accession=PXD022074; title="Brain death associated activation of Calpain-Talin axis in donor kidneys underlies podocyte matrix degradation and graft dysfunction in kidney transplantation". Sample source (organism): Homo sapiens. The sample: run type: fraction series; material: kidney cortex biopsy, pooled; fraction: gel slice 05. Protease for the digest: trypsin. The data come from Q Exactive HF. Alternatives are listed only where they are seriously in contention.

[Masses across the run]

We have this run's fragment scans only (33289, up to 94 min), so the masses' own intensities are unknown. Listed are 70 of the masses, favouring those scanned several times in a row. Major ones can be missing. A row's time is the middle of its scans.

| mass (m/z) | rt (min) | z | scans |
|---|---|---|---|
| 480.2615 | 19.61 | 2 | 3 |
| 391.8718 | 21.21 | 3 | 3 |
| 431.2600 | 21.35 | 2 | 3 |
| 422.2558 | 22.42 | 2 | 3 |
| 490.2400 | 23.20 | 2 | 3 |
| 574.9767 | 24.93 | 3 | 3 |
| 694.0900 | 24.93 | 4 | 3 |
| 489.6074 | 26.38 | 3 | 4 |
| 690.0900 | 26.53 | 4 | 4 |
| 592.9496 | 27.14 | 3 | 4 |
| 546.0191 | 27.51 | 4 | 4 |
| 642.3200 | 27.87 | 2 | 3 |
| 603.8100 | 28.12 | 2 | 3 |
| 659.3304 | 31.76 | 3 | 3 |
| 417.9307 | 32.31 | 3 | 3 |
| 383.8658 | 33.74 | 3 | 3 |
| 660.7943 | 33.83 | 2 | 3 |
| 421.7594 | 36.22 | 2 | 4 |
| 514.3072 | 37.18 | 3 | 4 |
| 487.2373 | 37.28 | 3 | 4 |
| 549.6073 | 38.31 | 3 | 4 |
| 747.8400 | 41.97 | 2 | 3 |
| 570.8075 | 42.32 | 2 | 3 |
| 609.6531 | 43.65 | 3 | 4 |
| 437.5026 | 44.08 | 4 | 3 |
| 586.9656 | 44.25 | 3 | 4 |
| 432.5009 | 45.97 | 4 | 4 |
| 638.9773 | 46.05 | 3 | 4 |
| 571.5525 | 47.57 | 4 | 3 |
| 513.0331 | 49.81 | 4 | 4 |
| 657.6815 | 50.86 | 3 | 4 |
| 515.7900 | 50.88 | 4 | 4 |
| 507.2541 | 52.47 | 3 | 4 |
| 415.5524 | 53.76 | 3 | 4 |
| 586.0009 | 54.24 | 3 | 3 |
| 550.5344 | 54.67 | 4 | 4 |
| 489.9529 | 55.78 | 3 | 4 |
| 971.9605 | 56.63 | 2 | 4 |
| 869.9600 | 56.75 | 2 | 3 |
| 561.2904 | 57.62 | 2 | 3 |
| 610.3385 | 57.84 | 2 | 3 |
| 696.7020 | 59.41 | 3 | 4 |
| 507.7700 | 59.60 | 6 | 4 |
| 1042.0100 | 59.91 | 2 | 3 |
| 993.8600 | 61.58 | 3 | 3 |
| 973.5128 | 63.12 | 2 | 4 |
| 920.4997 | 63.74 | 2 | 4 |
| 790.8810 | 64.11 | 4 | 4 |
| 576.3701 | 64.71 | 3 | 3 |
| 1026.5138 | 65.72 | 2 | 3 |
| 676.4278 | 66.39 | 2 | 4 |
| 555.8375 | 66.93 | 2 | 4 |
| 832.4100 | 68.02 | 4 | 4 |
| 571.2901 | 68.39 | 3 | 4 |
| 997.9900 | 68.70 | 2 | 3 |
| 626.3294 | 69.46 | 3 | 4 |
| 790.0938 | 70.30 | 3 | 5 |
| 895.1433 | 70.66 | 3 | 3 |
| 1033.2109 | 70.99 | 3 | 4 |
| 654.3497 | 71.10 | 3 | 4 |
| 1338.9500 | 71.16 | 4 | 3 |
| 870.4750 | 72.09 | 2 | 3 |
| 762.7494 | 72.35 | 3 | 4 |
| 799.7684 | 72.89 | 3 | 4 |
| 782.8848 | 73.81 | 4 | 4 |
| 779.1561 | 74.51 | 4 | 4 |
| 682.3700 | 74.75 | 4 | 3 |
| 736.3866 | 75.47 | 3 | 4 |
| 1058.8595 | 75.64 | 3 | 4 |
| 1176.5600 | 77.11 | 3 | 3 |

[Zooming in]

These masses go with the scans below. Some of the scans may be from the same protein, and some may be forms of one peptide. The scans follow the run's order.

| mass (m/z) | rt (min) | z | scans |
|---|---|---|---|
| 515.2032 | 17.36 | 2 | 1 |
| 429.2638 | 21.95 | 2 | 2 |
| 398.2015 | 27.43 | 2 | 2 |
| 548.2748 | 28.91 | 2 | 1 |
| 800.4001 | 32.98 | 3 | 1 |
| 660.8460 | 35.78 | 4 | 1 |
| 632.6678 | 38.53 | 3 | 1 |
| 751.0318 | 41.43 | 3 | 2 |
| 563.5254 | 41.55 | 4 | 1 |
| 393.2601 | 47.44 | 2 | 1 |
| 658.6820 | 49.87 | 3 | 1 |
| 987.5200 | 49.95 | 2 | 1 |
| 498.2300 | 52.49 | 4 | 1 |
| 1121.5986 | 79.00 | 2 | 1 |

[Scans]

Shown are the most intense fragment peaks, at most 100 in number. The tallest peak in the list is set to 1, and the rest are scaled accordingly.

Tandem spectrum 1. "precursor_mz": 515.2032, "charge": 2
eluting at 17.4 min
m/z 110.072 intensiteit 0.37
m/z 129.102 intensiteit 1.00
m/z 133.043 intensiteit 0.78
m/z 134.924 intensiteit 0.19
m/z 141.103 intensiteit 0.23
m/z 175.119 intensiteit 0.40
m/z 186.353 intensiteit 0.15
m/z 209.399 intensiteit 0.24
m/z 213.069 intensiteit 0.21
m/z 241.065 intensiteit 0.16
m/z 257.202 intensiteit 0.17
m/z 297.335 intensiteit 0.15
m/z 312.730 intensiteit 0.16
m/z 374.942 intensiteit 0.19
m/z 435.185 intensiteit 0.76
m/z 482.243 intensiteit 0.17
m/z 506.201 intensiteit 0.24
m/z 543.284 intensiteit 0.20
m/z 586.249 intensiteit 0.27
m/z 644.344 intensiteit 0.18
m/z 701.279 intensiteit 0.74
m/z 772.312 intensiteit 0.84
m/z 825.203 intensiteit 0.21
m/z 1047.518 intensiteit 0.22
Identified fragments: 772.312 (y6+); 133.043 (a1+); 435.185 (y7++); 701.279 (y5+); 175.119 (y1+); 110.072 (imm(H)); 586.249 (y4+)
Proposed peptides:
* C[Carbamidomethyl]PADC[Carbamidomethyl]HNR	99%
Protein: Tenascin (TNC, P24821)

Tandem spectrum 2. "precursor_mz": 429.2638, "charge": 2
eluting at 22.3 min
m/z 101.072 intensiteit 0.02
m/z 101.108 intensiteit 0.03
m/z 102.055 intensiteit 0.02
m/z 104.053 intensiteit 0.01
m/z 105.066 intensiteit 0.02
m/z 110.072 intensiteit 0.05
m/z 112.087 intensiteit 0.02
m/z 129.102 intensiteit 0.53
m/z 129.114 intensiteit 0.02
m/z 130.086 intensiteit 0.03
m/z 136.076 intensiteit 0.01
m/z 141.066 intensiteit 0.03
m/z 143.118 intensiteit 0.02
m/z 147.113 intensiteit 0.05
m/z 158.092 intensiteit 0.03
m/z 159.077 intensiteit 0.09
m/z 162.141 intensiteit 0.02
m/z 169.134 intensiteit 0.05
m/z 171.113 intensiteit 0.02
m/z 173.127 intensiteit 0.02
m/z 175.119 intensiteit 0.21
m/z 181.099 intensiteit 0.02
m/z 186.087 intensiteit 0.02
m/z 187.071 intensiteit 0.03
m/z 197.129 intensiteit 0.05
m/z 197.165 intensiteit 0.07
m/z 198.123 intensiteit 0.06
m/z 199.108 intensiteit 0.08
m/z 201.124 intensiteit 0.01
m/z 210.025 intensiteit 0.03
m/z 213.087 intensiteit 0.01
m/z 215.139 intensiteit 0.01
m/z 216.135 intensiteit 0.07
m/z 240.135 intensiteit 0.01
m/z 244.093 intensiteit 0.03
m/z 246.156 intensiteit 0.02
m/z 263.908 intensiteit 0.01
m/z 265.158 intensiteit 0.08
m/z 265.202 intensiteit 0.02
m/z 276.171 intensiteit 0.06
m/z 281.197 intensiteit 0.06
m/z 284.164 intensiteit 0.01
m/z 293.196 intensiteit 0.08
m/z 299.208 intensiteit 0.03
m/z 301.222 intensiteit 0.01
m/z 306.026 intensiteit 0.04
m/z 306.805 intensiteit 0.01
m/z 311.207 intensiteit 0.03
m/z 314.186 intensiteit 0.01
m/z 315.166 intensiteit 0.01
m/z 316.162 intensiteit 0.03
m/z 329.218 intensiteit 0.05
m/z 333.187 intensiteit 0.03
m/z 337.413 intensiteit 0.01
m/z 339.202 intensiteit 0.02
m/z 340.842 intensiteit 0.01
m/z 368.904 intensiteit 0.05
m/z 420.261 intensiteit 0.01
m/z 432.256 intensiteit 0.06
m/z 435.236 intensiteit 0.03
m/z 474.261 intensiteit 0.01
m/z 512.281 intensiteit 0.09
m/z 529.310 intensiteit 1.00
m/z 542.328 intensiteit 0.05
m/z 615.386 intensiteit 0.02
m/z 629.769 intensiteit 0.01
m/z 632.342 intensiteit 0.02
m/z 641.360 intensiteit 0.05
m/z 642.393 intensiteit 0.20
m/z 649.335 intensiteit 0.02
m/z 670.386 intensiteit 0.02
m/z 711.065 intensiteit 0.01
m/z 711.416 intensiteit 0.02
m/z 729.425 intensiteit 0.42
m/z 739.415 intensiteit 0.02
Identified fragments: 529.310 (y5+); 729.425 (y7+); 175.119 (y1+); 642.393 (y6+); 512.281 (y5-NH3+); 159.077 (internal-SA); 199.108 (b2-NH3+); 265.158 (y5++); 216.135 (b2+); 198.123 (b2-H2O+); 432.256 (y4+); 197.129 (internal-PV); 329.218 (b3+); 169.134 (internal-PV-CO); 158.092 (y1-NH3+); 101.108 (a1+); 316.162 (y3-NH3+); 141.066 (internal-SA-H2O); 333.187 (y3+); 311.207 (b3-H2O+); 112.087 (imm(R-NH3)); 711.416 (y7-H2O+); 246.156 (y2+); 129.114 (imm(R)); 173.127 (internal-SI-CO); 301.222 (a3+); 420.261 (p-H2O++); 201.124 (internal-SI)
Proposed peptides:
* KSIPVSAR	99%
Protein: Tenascin (TNC, P24821)

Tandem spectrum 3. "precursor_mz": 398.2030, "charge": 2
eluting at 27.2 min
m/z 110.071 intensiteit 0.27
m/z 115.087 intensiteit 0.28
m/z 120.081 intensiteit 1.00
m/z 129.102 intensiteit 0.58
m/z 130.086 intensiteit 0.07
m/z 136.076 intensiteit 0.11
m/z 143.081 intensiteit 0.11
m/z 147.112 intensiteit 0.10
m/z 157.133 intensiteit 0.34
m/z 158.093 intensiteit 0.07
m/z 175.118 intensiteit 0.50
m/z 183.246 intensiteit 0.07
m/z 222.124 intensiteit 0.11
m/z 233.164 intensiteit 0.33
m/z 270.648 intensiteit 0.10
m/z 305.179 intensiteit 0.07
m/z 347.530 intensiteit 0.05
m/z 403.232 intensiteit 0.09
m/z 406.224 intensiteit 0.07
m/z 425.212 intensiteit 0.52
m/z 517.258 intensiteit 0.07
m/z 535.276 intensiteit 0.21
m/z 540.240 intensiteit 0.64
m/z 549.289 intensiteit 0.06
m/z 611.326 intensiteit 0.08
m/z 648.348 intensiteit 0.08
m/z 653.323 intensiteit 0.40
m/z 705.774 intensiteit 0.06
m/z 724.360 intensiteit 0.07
Identified fragments: 540.240 (y4+); 425.212 (y3+); 175.118 (y1+); 653.323 (y5+); 115.087 (a2+); 143.081 (b2+); 136.076 (imm(Y)); 158.093 (y1-NH3+); 724.360 (y6+)
Proposed peptides:
* AAIDSYR	99%
Protein: Tenascin (TNC, P24821)

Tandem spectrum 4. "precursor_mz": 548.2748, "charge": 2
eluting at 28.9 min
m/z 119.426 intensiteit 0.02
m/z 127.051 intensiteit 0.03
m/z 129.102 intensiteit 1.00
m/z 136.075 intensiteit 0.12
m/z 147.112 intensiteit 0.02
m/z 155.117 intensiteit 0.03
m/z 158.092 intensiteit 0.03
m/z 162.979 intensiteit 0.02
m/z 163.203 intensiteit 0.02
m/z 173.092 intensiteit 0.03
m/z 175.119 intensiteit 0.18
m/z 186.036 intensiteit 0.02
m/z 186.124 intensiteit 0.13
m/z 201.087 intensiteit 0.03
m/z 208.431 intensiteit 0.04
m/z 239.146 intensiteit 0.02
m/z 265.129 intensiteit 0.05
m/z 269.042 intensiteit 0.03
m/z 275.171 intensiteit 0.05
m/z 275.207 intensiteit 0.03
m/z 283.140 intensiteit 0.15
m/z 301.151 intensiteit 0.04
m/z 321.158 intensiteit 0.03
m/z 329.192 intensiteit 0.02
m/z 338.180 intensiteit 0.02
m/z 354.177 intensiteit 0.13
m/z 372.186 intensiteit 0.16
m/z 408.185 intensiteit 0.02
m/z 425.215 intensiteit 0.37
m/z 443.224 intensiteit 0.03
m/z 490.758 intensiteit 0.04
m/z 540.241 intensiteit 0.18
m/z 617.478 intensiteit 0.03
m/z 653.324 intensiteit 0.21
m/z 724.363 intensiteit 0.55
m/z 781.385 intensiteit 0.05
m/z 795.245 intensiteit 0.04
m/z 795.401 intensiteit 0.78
Against scan 3, this peptide measures about 300.14 Da heavier. Recurring here: scan 3's y1+, y3+, y4+, y5+ and y6+. Shifted by that mass: scan 3's b2+ to 443.224 (b5+ here).
Identified fragments: 795.401 (y7+); 724.363 (y6+); 425.215 (y3+); 653.324 (y5+); 175.119 (y1+); 540.241 (y4+); 372.186 (b4+); 283.140 (b3-H2O+); 186.124 (internal-GK); 354.177 (b4-H2O+); 136.075 (imm(Y)); 490.758 (y9++); 301.151 (b3+); 443.224 (b5+); 158.092 (y1-NH3+); 321.158 (y2-NH3+); 408.185 (y3-NH3+); 338.180 (y2+)
Proposed peptides:
* N[Deamidated]GKAAIDSYR	99%
Protein: Tenascin (TNC, P24821)

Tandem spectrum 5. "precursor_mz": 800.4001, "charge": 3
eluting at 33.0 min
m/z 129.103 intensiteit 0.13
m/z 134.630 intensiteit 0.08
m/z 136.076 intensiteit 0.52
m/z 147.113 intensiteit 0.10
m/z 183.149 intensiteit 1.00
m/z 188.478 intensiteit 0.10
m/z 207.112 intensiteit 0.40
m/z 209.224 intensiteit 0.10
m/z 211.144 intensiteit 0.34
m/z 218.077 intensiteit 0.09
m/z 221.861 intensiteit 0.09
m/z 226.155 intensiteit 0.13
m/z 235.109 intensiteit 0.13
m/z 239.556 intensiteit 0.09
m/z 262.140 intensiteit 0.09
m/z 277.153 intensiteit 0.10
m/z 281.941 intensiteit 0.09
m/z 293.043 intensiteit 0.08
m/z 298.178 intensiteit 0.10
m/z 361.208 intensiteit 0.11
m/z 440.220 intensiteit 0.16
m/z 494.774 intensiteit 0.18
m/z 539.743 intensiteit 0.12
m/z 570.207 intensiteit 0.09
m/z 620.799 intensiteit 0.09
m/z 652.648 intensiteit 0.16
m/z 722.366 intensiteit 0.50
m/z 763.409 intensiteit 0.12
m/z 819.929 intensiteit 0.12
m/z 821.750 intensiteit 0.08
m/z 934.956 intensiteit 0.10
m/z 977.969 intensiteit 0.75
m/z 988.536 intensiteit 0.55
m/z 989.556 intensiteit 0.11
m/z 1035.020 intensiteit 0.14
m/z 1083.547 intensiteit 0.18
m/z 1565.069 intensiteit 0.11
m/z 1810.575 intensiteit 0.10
Identified fragments: 977.969 (y19++); 988.536 (y9+); 136.076 (imm(Y)); 722.366 (y21+++); 207.112 (a2+); 494.774 (y9++); 129.103 (y1-H2O+); 235.109 (b2+); 819.929 (y15++); 763.409 (y7+); 147.113 (y1+); 298.178 (internal-PIS)
Proposed peptides:
* YAPISGGDHAEVDVPKSQQATTK	90%
Protein: Tenascin (TNC, P24821)

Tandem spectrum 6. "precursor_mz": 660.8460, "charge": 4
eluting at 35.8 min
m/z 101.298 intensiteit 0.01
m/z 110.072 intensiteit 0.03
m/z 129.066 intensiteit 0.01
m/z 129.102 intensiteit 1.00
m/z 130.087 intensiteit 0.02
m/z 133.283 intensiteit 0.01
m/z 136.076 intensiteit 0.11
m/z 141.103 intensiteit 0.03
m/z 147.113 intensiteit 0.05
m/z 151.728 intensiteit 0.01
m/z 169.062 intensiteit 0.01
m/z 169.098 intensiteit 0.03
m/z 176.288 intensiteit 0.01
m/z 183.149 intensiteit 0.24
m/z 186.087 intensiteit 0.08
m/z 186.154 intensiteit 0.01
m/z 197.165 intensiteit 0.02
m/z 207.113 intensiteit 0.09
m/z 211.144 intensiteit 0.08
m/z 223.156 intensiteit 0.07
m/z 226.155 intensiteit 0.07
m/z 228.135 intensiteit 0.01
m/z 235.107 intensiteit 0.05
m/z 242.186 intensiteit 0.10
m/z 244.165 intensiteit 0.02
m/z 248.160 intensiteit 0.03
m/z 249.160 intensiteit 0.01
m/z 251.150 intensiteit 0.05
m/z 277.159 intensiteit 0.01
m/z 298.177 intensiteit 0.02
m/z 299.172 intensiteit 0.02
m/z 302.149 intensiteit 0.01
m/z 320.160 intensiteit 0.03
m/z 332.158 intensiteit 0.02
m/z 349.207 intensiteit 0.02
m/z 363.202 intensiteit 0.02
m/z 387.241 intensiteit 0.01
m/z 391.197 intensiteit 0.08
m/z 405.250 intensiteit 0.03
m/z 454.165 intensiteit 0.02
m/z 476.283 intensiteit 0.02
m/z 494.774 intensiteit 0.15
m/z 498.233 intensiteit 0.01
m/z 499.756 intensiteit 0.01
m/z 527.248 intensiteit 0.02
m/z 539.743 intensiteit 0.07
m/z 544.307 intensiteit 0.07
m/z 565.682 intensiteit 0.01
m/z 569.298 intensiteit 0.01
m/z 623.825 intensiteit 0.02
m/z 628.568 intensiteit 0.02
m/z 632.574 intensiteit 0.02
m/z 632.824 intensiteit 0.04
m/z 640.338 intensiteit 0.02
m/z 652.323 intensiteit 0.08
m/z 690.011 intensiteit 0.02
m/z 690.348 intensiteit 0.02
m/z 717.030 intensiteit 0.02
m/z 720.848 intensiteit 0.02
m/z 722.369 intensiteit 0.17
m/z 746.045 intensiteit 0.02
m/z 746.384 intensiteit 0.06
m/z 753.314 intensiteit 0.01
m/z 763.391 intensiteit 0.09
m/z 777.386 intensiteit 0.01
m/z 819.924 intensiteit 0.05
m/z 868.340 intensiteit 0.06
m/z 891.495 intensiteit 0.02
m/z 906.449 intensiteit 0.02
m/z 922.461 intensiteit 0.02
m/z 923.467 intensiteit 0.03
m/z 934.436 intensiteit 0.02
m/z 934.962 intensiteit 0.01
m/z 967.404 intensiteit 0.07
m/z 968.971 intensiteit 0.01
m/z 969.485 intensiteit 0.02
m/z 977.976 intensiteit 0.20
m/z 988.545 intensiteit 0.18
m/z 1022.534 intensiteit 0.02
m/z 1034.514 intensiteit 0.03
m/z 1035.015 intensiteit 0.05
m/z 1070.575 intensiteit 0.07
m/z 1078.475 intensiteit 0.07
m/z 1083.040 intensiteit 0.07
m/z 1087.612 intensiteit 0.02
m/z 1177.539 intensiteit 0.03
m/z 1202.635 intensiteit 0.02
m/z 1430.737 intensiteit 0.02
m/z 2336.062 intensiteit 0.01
Against scan 5, the neutral mass is about 241.18 Da heavier. Shared peaks include that scan's y1+, y7+, y9+, y9++, y15++, y19++ and y21+++. Moved by the same mass: scan 5's b2+ to 476.283 (b4+ here).
Identified fragments: 129.102 (y1-H2O+); 977.976 (y19++); 988.545 (y9+); 722.369 (y21+++); 494.774 (y9++); 136.076 (imm(Y)); 242.186 (b2+); 763.391 (y7+); 652.323 (y19+++); 544.307 (y10++); 1070.575 (y10-NH3+); 1083.040 (y21++); 147.113 (y1+); 1035.015 (y20++ M+1); 819.924 (y15++); 632.824 (y24++++ M+1); 405.250 (b3+); 248.160 (y2+); 1034.514 (y20++); 110.072 (imm(H)); 891.495 (y8+); 690.348 (y20+++ M+1); 363.202 (y10+++); 298.177 (internal-PIS); 1087.612 (y10+); 1202.635 (y11+); 332.158 (internal-YAP); 632.574 (y24++++); 640.338 (internal-PKSQQA); 476.283 (b4+); 527.248 (internal-PISGGD); 746.045 (y22+++); 130.087 (y1-NH3+); 690.011 (y20+++); 349.207 (y3+); 1430.737 (y13+); 968.971 (y19-H2O++); 777.386 (b15++); 387.241 (b3-H2O+)
Proposed peptides:
* IKYAPISGGDHAEVDVPKSQQATTK	99%
Protein: Tenascin (TNC, P24821)

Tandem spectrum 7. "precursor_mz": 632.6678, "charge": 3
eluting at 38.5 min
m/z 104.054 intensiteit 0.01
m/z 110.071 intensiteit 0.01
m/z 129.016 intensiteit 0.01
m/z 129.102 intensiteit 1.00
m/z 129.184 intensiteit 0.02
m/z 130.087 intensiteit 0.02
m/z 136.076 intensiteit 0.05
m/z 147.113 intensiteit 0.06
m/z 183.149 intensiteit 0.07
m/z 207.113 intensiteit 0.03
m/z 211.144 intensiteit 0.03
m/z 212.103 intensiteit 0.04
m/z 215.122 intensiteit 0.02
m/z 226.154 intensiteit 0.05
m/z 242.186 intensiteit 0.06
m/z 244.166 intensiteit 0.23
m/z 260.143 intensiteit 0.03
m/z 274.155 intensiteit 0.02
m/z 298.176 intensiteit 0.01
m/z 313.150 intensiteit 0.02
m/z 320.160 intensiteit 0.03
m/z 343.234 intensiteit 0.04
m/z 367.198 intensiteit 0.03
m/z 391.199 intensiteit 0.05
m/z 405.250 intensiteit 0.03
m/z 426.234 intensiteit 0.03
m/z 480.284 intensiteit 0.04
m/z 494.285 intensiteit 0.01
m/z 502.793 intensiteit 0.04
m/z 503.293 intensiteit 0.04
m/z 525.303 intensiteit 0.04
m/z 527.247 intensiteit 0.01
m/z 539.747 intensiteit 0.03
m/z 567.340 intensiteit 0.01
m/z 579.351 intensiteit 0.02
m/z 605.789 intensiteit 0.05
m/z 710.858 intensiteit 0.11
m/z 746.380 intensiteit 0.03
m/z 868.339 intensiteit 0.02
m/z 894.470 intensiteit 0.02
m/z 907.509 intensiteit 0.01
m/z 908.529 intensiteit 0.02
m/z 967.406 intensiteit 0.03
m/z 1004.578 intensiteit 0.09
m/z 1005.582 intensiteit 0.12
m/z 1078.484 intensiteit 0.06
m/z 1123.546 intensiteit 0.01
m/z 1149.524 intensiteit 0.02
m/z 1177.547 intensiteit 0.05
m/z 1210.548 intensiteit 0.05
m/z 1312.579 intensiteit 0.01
Compared with scan 6, the neutral mass is about 744.37 Da lighter. Recurring here: that scan's b2+, b3+ and y1+. Moved by the same mass, divided by the ion's charge: scan 6's y9+ to 244.166 (y2+ here), y10+ to 343.234 (y3+ here), y19++ to 605.789 (y12++ here), y21++ to 710.858 (y14++ here).
Identified fragments: 129.102 (y1-H2O+); 244.166 (y2+); 710.858 (y14++); 242.186 (b2+); 147.113 (y1+); 136.076 (imm(Y)); 605.789 (y12++); 226.154 (y2-H2O+); 343.234 (y3+); 746.380 (y15++); 405.250 (b3+); 130.087 (y1-NH3+); 894.470 (y8+); 298.176 (internal-PIS); 527.247 (internal-PISGGD); 1123.546 (y11+); 110.071 (imm(H))
Proposed peptides:
* IKYAPISGGDHAEVDVPK	99%
Protein: Tenascin (TNC, P24821)

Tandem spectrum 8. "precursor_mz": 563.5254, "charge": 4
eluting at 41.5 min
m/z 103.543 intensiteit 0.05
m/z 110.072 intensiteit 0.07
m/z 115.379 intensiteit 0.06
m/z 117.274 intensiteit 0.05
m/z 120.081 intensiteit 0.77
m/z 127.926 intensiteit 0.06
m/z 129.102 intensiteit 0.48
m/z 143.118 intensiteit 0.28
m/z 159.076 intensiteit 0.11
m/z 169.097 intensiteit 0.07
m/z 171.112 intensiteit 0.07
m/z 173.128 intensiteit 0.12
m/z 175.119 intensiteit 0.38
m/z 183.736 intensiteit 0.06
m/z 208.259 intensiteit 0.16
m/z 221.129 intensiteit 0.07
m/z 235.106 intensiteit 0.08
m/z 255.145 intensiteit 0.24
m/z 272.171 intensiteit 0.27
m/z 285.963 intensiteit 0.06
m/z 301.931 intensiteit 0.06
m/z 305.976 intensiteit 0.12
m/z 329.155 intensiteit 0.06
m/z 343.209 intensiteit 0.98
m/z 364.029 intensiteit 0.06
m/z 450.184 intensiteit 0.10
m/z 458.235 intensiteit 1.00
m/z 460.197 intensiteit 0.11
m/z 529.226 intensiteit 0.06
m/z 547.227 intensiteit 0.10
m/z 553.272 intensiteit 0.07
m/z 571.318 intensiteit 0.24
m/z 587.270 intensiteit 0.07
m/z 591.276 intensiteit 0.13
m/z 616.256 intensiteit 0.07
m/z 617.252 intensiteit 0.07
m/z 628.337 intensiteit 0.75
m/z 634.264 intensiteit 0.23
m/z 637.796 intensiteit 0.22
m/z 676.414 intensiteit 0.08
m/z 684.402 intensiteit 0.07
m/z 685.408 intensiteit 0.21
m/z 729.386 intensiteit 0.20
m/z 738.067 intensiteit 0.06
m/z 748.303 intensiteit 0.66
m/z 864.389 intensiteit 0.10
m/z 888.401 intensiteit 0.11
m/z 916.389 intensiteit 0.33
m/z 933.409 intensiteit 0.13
Identified fragments: 458.235 (y4+); 343.209 (y3+); 120.081 (imm(F)); 628.337 (y6+); 748.303 (b7+); 175.119 (y1+); 916.389 (b9+); 143.118 (internal-GL-CO); 272.171 (y2+); 255.145 (y2-NH3+); 571.318 (y5+); 634.264 (b6+); 637.796 (b12++); 729.386 (y7+); 460.197 (b4+); 159.076 (internal-TG); 888.401 (a9+); 547.227 (b5+); 450.184 (b9-NH3++); 587.270 (b11++); 169.097 (internal-PA); 171.112 (internal-GL); 616.256 (b6-H2O+); 329.155 (b3+)
Proposed peptides:
* RGDMSSNPAKETFTTGLDAPR	99%
Protein: Tenascin (TNC, P24821)

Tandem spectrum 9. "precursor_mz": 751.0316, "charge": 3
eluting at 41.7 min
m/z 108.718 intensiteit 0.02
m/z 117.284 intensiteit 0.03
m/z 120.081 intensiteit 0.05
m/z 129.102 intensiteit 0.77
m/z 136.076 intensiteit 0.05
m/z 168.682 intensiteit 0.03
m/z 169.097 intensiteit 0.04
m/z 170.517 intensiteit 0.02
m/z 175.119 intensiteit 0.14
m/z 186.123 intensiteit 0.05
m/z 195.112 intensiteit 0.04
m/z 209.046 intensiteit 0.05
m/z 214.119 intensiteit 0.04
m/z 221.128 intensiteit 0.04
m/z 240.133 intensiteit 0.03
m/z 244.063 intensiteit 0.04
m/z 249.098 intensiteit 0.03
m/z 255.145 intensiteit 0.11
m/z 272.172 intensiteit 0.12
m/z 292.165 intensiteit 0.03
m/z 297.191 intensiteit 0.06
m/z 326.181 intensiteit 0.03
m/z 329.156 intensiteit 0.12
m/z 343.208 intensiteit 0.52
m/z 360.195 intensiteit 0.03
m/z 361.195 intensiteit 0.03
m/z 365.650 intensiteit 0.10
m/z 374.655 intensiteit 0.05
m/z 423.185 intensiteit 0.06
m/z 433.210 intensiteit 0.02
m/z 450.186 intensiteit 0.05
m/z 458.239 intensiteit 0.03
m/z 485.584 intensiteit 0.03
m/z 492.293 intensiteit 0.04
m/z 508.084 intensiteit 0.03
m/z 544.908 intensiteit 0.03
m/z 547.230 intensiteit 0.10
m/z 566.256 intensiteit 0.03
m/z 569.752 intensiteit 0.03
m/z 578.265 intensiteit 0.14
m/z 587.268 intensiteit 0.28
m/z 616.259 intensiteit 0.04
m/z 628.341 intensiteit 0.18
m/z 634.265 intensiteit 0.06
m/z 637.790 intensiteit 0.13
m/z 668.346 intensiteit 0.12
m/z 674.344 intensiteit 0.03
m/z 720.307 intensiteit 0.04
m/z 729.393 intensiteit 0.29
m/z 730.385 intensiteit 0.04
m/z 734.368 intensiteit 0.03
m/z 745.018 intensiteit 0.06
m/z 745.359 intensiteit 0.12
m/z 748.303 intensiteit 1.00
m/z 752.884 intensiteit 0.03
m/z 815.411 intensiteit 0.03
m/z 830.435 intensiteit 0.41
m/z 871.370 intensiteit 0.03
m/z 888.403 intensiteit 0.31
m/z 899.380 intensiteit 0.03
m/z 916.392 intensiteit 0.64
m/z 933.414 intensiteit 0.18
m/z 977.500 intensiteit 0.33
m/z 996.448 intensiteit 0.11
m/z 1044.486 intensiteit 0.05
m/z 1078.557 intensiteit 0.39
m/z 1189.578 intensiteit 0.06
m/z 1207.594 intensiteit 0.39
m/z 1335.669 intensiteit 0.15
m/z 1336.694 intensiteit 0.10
Same neutral mass as scan 8, in a different charge state and at about the same time. Shared peaks include that scan's b11++, b12++, y1+, y2+, y3+, y4+, y6+ and y7+.
Identified fragments: 748.303 (b7+); 916.392 (b9+); 343.208 (y3+); 830.435 (y8+); 1078.557 (y10+); 1207.594 (y11+); 977.500 (y9+); 888.403 (a9+); 729.393 (y7+); 587.268 (b11++); 628.341 (y6+); 578.265 (b11-H2O++); 175.119 (y1+); 637.790 (b12++); 329.156 (b3+); 272.172 (y2+); 745.359 (p-NH3+++); 668.346 (y12++); 255.145 (y2-NH3+); 547.230 (b5+); 365.650 (b7-H2O++); 634.265 (b6+); 297.191 (internal-PAK); 745.018 (p-H2O+++); 423.185 (b8++); 1189.578 (y11-H2O+); 1044.486 (b10+); 120.081 (imm(F)); 374.655 (b7++); 450.186 (b9-NH3++); 720.307 (a7+); 169.097 (internal-PA); 326.181 (y3-NH3+); 458.239 (y4+)
Proposed peptides:
* RGDMSSNPAKETFTTGLDAPR	99%
Protein: Tenascin (TNC, P24821)

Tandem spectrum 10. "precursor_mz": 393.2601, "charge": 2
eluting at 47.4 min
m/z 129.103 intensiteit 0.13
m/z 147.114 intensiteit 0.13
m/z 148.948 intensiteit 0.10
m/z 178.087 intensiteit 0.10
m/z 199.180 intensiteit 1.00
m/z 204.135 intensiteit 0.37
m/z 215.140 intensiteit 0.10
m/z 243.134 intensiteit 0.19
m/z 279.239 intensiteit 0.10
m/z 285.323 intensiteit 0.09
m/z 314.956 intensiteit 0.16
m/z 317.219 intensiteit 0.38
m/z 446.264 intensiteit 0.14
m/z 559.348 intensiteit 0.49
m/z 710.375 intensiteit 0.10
Identified fragments: 199.180 (a2+); 559.348 (y5+); 317.219 (y3+); 204.135 (y2+); 243.134 (internal-LE); 446.264 (y4+); 129.103 (y1-H2O+); 147.114 (y1+); 215.140 (internal-LE-CO)
Proposed peptides:
* LILELGK	99%
Protein: GRIP and coiled-coil domain-containing protein 2 (GCC2, Q8IWJ2)

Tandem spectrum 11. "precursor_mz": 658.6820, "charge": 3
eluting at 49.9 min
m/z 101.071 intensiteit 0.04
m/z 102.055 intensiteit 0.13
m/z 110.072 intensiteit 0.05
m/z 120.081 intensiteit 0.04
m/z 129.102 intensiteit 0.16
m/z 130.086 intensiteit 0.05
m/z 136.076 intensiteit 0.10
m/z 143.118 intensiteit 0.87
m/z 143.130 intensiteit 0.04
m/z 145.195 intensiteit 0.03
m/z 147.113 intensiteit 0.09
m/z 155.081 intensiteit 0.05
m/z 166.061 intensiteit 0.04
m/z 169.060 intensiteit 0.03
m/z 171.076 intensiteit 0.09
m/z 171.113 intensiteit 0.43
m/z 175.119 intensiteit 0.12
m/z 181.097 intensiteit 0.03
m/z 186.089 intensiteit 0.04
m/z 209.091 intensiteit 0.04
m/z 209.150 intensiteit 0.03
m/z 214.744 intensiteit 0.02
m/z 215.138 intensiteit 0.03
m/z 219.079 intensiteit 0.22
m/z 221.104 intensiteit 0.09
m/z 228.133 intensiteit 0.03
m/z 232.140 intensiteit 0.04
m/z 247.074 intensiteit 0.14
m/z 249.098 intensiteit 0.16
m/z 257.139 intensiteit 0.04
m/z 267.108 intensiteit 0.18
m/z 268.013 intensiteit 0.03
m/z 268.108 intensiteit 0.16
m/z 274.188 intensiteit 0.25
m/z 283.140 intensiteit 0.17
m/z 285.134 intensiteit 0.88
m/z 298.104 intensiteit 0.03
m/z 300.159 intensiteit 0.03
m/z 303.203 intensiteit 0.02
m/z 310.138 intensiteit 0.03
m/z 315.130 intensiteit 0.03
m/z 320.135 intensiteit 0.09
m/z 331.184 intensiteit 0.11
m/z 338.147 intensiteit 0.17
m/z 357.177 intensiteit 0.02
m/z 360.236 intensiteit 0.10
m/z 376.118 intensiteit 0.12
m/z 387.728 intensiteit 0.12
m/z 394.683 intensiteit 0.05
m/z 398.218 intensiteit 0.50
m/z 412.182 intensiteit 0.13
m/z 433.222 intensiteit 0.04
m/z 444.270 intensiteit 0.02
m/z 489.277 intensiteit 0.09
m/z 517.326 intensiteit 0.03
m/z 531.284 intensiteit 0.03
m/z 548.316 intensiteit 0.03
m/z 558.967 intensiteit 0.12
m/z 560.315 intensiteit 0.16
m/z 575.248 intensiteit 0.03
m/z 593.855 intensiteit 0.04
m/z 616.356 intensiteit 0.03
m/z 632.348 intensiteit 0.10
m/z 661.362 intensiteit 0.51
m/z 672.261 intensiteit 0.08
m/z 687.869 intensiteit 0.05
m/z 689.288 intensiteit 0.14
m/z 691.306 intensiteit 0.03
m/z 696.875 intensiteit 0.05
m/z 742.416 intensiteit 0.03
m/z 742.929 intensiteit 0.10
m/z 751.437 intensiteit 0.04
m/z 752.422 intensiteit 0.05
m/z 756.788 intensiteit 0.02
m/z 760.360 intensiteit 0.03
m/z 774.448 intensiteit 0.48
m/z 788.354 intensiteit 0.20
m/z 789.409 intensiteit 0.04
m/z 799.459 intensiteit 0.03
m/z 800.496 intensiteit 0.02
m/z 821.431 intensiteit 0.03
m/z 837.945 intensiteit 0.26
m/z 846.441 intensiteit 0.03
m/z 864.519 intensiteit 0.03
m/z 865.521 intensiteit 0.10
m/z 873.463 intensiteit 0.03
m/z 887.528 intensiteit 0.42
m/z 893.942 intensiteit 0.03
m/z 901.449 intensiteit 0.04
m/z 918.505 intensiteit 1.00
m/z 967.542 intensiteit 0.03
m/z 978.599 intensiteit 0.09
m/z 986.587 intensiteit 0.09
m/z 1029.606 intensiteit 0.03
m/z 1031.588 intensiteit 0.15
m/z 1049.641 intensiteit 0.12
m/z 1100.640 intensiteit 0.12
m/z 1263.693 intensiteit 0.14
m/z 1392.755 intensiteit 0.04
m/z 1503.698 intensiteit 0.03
Identified fragments: 143.118 (a2+); 661.362 (y6+); 774.448 (y7+); 171.113 (b2+); 887.528 (y8+); 837.945 (y15++); 283.140 (internal-PGQ); 560.315 (y5+); 1263.693 (y11+); 689.288 (internal-PGQEYN); 412.182 (internal-EPGQ); 102.055 (imm(E)); 558.967 (y15+++); 387.728 (y7++); 175.119 (y1+); 1100.640 (y10+); 331.184 (y6++); 360.236 (y3+); 632.348 (y11++); 136.076 (imm(Y)); 489.277 (y4+); 986.587 (y9+); 687.869 (y12-H2O++); 696.875 (y12++); 101.071 (imm(Q)); 1392.755 (y12+); 232.140 (y2+); 789.409 (y14++); 300.159 (b3+); 575.248 (internal-PGQEY); 315.130 (internal-GQE); 893.942 (y16-NH3++); 444.270 (y8++)
Proposed peptides:
* GLEPGQEYNVLLTAEKGR	99%
Protein: Tenascin (TNC, P24821)
Probably co-isolated: EHALLAYTLGVK, charge 2, m/z 657.87; its peaks: 147.113 (y1+); 267.108 (b2+); 303.203 (y3+); 338.147 (b3+); 751.437 (y7+); 864.519 (y8+)

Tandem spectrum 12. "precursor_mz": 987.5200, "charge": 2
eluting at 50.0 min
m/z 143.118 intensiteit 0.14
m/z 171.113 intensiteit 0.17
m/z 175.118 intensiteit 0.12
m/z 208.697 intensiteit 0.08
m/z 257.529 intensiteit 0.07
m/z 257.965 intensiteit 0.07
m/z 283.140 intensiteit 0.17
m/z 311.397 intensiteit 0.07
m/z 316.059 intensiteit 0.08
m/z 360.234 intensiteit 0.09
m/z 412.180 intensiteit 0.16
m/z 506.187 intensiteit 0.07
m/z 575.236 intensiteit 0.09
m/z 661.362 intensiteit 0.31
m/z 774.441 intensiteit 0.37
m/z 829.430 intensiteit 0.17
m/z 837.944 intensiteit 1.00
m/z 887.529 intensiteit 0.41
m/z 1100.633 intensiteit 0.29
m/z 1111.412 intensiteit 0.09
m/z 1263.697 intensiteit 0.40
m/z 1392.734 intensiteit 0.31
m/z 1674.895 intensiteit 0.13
Same neutral mass as scan 11, at another charge and at about the same time. Shared peaks include that scan's y3+, y6+, y7+, y8+, y10+, y11+, y12+ and y15++.
Identified fragments: 837.944 (y15++); 887.529 (y8+); 1263.697 (y11+); 774.441 (y7+); 1392.734 (y12+); 661.362 (y6+); 1100.633 (y10+); 829.430 (y15-NH3++); 171.113 (b2+); 283.140 (internal-PGQ); 412.180 (internal-EPGQ); 143.118 (a2+); 1674.895 (y15+); 175.118 (y1+); 360.234 (y3+)
Proposed peptides:
* GLEPGQEYNVLLTAEKGR	99%
Protein: Tenascin (TNC, P24821)

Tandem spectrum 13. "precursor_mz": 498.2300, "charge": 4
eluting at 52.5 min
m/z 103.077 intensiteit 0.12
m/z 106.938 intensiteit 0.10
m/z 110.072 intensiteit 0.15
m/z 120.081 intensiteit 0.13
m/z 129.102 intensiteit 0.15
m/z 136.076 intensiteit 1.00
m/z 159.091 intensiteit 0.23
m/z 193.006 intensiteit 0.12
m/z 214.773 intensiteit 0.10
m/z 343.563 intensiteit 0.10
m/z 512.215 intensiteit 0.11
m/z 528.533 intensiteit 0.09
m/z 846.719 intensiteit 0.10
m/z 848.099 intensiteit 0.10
Identified fragments: 129.102 (y1-H2O+); 120.081 (imm(F)); 512.215 (b8++)
Proposed peptides:
* KFMQDPM[Oxidation]EIFVDDETK as its M+1 isotope	20%
* KFM[Oxidation]QDPMEIFVDDETK as its M+1 isotope	20%
Protein: Spliceosome RNA helicase DDX39B (DDX39B, Q13838), if the peptide is right

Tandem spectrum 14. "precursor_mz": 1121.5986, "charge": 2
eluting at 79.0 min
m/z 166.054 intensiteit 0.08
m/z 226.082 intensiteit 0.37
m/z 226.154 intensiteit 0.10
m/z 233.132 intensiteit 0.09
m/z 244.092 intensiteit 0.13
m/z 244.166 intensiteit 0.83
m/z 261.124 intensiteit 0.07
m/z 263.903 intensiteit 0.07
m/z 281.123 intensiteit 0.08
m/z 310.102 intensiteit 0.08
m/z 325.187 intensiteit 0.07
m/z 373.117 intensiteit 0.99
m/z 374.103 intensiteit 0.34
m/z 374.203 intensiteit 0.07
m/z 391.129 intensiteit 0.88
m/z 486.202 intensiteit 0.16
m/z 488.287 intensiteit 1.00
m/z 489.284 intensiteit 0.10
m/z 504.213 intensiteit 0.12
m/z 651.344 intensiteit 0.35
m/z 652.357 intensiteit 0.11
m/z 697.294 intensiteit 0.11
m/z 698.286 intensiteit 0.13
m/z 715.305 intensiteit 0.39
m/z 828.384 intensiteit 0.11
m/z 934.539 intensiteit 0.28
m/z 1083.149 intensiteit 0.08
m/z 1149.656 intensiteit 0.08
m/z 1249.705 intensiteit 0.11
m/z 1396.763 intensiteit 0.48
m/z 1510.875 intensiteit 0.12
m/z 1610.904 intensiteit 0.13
Identified fragments: 488.287 (y4+); 373.117 (b3-H2O+); 391.129 (b3+); 244.166 (y2+); 1396.763 (y12+); 715.305 (b6-H2O+); 226.082 (b2-H2O+); 651.344 (y5+); 374.103 (b3-NH3+); 934.539 (y8+); 486.202 (b4-H2O+); 1610.904 (y14+); 244.092 (b2+); 504.213 (b4+); 1249.705 (y11+); 828.384 (b7-H2O+); 226.154 (y2-H2O+); 374.203 (y3-NH3+); 261.124 (internal-YP)
Proposed peptides:
* [Acetyl]-SNM[Oxidation]IQTIFTTIGLLYPFPK	75%
Protein: Tenascin (TNC, P24821), if the peptide is right

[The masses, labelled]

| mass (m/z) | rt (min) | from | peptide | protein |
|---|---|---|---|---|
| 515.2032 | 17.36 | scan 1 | C[Carbamidomethyl]PADC[Carbamidomethyl]HNR | TNC |
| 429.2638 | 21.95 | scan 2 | KSIPVSAR | TNC |
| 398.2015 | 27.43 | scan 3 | AAIDSYR | TNC |
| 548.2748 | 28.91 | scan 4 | N[Deamidated]GKAAIDSYR | TNC |
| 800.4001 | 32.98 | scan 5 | YAPISGGDHAEVDVPKSQQATTK | TNC |
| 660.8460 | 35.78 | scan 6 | IKYAPISGGDHAEVDVPKSQQATTK | TNC |
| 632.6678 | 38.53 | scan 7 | IKYAPISGGDHAEVDVPK | TNC |
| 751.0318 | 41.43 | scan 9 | RGDMSSNPAKETFTTGLDAPR | TNC |
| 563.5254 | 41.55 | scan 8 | RGDMSSNPAKETFTTGLDAPR | TNC |
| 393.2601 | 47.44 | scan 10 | LILELGK | GCC2 |
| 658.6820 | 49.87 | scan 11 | GLEPGQEYNVLLTAEKGR | TNC |
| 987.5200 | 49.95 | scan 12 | GLEPGQEYNVLLTAEKGR | TNC |
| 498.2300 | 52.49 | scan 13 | KFMQDPM[Oxidation]EIFVDDETK as its M+1 isotope (only a guess) | DDX39B, if the peptide is right |
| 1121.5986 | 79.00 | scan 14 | [Acetyl]-SNM[Oxidation]IQTIFTTIGLLYPFPK (uncertain) | TNC, if the peptide is right |

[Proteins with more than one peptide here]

- Scans 1, 2, 3, 4, 5, 6, 7, 8, 9, 11 and 12: 9 peptides of Tenascin (TNC, P24821). These scans cover residues 377-384, 700-707, 877-897, 915-949 and 1042-1059 of its 2201 residues. Scan 14 may belong here too.